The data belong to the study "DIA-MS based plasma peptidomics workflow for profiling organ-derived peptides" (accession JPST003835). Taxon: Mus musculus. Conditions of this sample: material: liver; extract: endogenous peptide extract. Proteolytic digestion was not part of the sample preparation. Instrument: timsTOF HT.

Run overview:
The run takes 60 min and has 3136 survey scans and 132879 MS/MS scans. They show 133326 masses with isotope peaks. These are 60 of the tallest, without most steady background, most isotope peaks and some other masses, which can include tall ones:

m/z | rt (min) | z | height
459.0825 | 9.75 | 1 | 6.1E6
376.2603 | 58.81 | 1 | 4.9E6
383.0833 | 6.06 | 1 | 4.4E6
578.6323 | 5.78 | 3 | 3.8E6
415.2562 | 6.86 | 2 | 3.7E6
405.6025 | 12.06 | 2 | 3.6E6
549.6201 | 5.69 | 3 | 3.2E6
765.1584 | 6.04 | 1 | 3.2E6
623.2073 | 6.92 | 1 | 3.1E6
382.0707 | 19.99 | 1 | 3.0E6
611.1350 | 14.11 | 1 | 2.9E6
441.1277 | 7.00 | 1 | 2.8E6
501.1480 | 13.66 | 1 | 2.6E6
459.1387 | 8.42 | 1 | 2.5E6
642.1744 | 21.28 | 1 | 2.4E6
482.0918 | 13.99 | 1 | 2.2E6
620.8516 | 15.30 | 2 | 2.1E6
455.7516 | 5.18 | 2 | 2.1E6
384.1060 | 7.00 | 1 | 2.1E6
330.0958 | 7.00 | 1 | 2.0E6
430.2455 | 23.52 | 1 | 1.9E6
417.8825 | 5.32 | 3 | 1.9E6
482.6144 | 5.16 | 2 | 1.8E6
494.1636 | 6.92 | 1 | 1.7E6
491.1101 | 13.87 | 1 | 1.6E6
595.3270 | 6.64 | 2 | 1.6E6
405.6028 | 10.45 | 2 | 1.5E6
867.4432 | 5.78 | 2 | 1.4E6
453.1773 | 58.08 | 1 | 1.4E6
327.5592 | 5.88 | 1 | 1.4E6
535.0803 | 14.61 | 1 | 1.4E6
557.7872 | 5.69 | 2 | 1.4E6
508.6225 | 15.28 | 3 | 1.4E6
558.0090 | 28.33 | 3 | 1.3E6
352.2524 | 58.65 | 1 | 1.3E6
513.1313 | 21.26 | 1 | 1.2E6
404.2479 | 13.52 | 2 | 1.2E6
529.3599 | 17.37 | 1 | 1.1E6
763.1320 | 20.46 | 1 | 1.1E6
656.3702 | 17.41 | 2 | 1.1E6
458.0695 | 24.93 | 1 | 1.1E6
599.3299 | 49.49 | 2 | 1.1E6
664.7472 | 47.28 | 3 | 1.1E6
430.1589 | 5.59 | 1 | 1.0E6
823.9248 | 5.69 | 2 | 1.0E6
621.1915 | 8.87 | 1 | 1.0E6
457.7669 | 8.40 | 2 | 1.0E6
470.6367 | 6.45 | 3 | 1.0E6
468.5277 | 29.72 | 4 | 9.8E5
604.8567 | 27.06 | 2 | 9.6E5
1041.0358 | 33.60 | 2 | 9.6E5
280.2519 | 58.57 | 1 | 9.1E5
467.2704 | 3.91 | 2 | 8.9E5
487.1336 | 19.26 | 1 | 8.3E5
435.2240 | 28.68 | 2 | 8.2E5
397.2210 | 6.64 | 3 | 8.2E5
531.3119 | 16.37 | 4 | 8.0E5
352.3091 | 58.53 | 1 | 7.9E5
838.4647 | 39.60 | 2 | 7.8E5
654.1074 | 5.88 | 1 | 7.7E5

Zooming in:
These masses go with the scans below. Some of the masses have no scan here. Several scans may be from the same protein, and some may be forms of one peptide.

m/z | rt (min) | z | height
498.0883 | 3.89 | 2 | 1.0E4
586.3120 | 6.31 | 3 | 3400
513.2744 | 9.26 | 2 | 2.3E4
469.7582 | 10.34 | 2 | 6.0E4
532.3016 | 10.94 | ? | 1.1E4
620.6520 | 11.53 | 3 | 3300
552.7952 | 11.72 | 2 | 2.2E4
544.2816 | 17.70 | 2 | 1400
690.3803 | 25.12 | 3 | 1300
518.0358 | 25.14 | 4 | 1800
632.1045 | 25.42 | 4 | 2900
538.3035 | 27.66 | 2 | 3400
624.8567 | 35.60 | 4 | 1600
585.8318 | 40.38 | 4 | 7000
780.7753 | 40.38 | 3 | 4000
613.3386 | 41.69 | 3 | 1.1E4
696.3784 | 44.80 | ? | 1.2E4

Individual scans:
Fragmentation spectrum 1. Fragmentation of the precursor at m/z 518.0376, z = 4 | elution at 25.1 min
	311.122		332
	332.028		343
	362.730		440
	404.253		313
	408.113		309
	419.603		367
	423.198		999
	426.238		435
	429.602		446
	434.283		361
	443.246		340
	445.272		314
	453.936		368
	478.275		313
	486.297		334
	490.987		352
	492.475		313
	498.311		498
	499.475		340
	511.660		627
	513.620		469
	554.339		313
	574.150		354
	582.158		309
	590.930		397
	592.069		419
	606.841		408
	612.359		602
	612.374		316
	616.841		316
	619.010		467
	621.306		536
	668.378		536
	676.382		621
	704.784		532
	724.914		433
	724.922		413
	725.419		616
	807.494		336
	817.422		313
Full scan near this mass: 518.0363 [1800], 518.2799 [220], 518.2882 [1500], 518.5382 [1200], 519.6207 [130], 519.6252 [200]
Fragment assignments:
mz,ion
486.297,y5
498.311,y9++
612.359,y11++
676.382,y12++
724.914,y13++
423.198,b4
621.306,b6
725.419,y13++ isotope
Ranked matches:
1. GDHIPTPQDLPQRKPSLVA	high

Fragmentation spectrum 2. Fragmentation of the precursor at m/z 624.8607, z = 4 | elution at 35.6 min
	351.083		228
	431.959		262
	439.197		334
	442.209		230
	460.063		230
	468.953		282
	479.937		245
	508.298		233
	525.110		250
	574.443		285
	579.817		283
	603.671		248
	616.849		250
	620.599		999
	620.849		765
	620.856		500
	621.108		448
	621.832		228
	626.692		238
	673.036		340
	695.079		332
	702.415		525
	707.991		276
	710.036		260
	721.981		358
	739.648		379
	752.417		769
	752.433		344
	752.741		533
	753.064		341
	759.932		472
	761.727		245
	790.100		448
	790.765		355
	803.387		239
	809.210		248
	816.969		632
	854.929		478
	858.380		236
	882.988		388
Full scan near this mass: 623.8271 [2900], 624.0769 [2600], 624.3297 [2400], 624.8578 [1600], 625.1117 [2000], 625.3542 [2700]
Fragment assignments:
mz,ion
702.415,y11++
759.932,y12++
752.417,y18+++
790.100,y19+++
620.599,precursor-NH3++++
620.849,precursor-NH3++++ isotope
Ranked matches:
1. KILQNHMLDLRIANSKLFWR	low

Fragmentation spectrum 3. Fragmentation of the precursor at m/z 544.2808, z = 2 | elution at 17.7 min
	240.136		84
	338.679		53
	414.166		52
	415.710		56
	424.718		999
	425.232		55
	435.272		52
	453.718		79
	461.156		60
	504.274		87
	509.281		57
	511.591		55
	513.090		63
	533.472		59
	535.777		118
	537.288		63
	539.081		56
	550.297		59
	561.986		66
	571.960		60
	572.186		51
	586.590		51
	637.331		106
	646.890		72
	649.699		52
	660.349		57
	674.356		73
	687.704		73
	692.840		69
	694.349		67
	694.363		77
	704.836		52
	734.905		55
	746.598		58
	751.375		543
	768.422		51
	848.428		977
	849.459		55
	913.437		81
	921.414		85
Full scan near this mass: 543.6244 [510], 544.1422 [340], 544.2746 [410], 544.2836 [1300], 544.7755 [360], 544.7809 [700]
Fragment assignments:
mz,ion
435.272,y3
550.297,y4
637.331,y5
694.349,y6
751.375,y7
848.428,y8
424.718,y8++
240.136,b2
913.437,b9
338.679,y6-H2O++
415.710,y8-H2O++
414.166,int PGGSD
Ranked matches:
1. (-17.03)-QKPGGSDFLR	very high

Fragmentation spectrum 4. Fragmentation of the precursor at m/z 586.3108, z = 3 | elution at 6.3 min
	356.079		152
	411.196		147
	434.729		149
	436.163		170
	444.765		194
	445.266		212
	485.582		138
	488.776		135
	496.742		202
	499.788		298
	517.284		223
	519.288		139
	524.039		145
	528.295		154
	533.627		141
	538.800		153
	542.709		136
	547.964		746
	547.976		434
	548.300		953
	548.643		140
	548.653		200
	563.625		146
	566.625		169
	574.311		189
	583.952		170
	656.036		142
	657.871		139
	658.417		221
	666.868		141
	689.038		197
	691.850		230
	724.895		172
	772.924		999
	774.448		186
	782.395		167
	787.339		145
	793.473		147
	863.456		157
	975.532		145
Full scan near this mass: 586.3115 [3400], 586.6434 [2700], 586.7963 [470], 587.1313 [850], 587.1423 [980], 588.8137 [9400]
Fragment assignments:
mz,ion
444.765,y9++
975.532,y10
538.800,y11++
666.868,y13++
772.924,y15++
547.964,y16+++
774.448,y8-NH3
657.871,y13-H2O++
445.266,y9++ isotope
548.300,y16+++ isotope
Ranked matches:
1. DPPDQKTSPSGKSATLK	high

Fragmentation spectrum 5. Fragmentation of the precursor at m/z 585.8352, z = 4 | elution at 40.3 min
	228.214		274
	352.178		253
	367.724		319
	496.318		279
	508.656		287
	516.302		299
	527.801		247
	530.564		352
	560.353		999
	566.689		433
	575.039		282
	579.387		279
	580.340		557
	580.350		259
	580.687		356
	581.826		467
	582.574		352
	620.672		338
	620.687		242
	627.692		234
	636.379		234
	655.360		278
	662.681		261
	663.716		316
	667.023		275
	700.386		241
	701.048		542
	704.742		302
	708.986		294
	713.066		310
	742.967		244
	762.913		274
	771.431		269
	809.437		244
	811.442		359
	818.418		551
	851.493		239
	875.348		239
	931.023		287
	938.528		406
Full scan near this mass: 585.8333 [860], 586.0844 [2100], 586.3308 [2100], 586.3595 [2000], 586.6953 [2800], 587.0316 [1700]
Fragment assignments:
mz,ion
662.681,y16+++
700.386,y17+++
367.724,b6++
516.302,b13+++
938.528,b16++
663.716,b17+++
580.340,b5-NH3
Ranked matches:
1. KILQNHMLDLRIANSKLFW	high

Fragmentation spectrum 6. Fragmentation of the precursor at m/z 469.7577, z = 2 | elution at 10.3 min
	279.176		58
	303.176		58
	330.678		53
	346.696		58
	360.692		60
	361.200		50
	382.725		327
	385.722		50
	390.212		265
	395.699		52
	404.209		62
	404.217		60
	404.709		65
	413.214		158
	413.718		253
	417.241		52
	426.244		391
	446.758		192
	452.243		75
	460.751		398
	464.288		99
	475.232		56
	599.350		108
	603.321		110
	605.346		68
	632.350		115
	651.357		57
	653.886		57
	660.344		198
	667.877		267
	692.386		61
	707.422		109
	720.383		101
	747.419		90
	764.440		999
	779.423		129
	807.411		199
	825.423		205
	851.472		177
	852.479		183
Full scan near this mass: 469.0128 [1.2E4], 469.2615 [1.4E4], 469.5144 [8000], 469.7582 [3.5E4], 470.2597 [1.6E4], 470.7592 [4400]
Fragment assignments:
mz,ion
464.288,y4
707.422,y6
764.440,y7
382.725,y7++
851.472,y8
426.244,y8++
475.232,b5
603.321,b6
660.344,b7
330.678,b7++
807.411,b8
404.209,b8++
747.419,y7-NH3
417.241,y8-H2O++
395.699,b8-NH3++
632.350,a7
779.423,a8
460.751,precursor-H2O++
852.479,y8 isotope
Ranked matches:
1. SSGSRKGFL	very high

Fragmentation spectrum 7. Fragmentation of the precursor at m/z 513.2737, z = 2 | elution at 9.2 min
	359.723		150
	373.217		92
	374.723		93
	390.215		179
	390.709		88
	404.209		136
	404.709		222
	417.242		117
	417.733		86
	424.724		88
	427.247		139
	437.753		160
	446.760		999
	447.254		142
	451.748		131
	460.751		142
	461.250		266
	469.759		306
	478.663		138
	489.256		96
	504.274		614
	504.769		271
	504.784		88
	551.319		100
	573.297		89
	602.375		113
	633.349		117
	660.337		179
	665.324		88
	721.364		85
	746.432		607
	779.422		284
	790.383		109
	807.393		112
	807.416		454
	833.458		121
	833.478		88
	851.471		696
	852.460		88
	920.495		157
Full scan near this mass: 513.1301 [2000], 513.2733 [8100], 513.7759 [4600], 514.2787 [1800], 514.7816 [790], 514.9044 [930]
Against scan 6, this peptide measures about 87.03 Da heavier. Shared peaks include that scan's b7, b8 and b8++. Moved by the same mass, divided by the ion's charge: that scan's y4 to 551.319 (y5 here), y7 to 851.471 (y8 here), y8++ to 469.759 (y9++ here).
Fragment assignments:
mz,ion
551.319,y5
851.471,y8
469.759,y9++
660.337,b7
807.416,b8
404.209,b8++
920.495,b9
460.751,b9++
833.458,y8-H2O
417.242,y8-H2O++
417.733,y8-NH3++
461.250,y9-NH3++
790.383,b8-NH3
451.748,b9-H2O++
779.422,a8
504.274,precursor-H2O++
Ranked matches:
1. SSGSRKGFLS	very high

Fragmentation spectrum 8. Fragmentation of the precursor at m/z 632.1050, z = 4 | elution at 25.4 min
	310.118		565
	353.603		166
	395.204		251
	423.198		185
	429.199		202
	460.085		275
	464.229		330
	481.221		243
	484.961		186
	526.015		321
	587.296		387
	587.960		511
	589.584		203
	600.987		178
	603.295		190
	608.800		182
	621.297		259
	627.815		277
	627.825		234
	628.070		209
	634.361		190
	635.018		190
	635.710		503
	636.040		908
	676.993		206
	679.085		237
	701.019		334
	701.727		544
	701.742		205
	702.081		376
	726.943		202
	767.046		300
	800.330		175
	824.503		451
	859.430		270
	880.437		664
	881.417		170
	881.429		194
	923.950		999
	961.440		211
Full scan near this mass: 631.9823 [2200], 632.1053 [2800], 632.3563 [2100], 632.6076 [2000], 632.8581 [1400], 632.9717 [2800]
Fragment assignments:
mz,ion
635.710,y18+++
701.742,y20+++
310.118,b3
423.198,b4
621.297,b6
961.440,b9
481.221,b9++
603.295,b6-H2O
395.204,a4
636.040,y18+++ isotope
702.081,y20+++ isotope
Ranked matches:
1. GDHIPTPQDLPQRKPSLVASKLAG	low

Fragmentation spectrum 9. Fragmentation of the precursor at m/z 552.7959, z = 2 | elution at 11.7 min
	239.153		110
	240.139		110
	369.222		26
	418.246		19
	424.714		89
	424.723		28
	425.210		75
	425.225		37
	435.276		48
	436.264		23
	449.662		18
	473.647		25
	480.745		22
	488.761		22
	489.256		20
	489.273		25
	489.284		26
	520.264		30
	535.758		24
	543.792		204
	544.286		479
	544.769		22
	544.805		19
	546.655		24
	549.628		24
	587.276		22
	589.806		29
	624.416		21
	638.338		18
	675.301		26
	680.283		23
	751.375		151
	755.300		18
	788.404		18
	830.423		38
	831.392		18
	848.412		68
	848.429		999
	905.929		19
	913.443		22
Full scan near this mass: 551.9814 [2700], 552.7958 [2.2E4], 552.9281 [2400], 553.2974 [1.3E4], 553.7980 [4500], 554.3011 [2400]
Relative to scan 3, this peptide measures about 17.03 Da heavier. Shared peaks include scan 3's y3, y7, y8 and y8++.
Fragment assignments:
mz,ion
435.276,y3
751.375,y7
848.429,y8
424.714,y8++
488.761,y9++
418.246,y3-NH3
830.423,y8-H2O
831.392,y8-NH3
239.153,b2-H2O
913.443,b9-NH3
543.792,precursor-H2O++
544.286,precursor-NH3++
Ranked matches:
1. QKPGGSDFLR	high

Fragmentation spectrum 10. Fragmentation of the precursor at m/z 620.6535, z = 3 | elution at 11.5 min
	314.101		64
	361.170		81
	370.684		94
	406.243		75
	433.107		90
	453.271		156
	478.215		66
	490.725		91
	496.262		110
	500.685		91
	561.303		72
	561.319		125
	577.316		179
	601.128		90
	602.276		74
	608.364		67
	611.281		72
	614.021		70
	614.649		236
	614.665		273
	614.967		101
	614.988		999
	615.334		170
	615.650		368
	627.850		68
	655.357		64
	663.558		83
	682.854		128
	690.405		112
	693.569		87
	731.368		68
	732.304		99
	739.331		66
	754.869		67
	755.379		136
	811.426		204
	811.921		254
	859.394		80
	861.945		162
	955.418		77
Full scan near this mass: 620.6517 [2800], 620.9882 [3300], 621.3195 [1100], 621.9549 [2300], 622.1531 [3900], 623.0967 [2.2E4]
Fragment assignments:
mz,ion
577.316,y5
690.405,y6
453.271,y8++
561.303,y10++
682.854,y12++
754.869,y14++
811.426,y15++
861.945,y16++
739.331,b7
955.418,b9
478.215,b9++
361.170,b7-H2O++
614.649,precursor-H2O+++
614.967,precursor-NH3+++
811.921,y15++ isotope
Ranked matches:
1. HTLGSQDTDSKIISTEK	very high

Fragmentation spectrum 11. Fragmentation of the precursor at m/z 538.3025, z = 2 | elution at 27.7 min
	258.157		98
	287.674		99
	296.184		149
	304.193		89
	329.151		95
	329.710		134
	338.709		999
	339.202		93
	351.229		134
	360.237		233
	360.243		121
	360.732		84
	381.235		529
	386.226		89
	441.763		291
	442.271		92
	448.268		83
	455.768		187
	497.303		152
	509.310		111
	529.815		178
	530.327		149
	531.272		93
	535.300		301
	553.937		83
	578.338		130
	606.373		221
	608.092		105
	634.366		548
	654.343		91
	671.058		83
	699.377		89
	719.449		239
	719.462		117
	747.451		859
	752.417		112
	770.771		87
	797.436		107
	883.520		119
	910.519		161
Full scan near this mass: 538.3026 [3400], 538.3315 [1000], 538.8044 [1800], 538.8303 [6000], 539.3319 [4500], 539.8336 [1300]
Fragment assignments:
mz,ion
329.151,y2
448.268,b3
535.300,b4
634.366,b5
747.451,b6
910.519,b7
455.768,b7++
606.373,a5
719.462,a6
Ranked matches:
1. RKYSVLYF	moderate

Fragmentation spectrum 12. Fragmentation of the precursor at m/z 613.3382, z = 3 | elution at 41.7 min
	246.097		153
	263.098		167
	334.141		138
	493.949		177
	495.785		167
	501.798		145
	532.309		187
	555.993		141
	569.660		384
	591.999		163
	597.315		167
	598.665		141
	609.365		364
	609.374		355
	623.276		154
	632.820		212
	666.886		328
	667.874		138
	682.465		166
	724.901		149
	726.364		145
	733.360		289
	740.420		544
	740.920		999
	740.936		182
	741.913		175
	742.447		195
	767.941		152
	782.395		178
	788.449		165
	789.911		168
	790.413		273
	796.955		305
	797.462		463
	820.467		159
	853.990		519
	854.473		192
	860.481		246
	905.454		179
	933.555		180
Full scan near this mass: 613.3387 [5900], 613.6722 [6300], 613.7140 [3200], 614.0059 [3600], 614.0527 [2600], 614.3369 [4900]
Fragment assignments:
mz,ion
820.467,y7
933.555,y8
609.374,y10++
666.886,y11++
740.420,y12++
493.949,y12+++
796.955,y13++
853.990,y14++
569.660,y14+++
905.454,b7
733.360,b12++
789.911,b13++
788.449,y13-NH3++
334.141,int FDA
790.413,b13++ isotope
797.462,y13++ isotope
Ranked matches:
1. MNIFDRKINFDALLK	very high

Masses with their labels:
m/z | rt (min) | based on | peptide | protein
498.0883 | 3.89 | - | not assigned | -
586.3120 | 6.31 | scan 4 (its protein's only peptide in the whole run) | DPPDQKTSPSGKSATLK | Apex1 (rests on one peptide)
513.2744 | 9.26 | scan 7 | SSGSRKGFLS | Timm44
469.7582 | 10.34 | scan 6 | SSGSRKGFL | Timm44
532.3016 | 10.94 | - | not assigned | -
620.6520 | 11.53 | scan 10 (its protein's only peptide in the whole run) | HTLGSQDTDSKIISTEK | Nt5dc1 (rests on one peptide)
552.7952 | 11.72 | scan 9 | QKPGGSDFLR | Arpp19
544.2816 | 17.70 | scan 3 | (-17.03)-QKPGGSDFLR | Arpp19
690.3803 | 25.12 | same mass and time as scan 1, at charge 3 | GDHIPTPQDLPQRKPSLVA | Arpp19
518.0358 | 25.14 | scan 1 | GDHIPTPQDLPQRKPSLVA | Arpp19
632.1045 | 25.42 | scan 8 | GDHIPTPQDLPQRKPSLVASKLAG (uncertain) | Arpp19, if the peptide is right
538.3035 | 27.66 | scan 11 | RKYSVLYF (uncertain) | Prcp, if the peptide is right
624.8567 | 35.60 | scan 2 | KILQNHMLDLRIANSKLFWR (uncertain) | Gckr, if the peptide is right
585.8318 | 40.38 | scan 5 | KILQNHMLDLRIANSKLFW | Gckr
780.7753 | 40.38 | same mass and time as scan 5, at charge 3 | KILQNHMLDLRIANSKLFW | Gckr
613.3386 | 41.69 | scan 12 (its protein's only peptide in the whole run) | MNIFDRKINFDALLK | Tmbim6 (rests on one peptide)
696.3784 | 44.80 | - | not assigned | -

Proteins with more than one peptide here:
- Scans 1, 3 and 9: 2 peptides of cAMP-regulated phosphoprotein 19 (Arpp19, P56212). These scans cover residues 41-50 and 89-107 of its 112 residues. Scan 8 may belong here too.
- Scans 6 and 7: 2 peptides of Mitochondrial import inner membrane translocase subunit TIM44 (Timm44, O35857). These scans cover residues 52-61 of its 452 residues.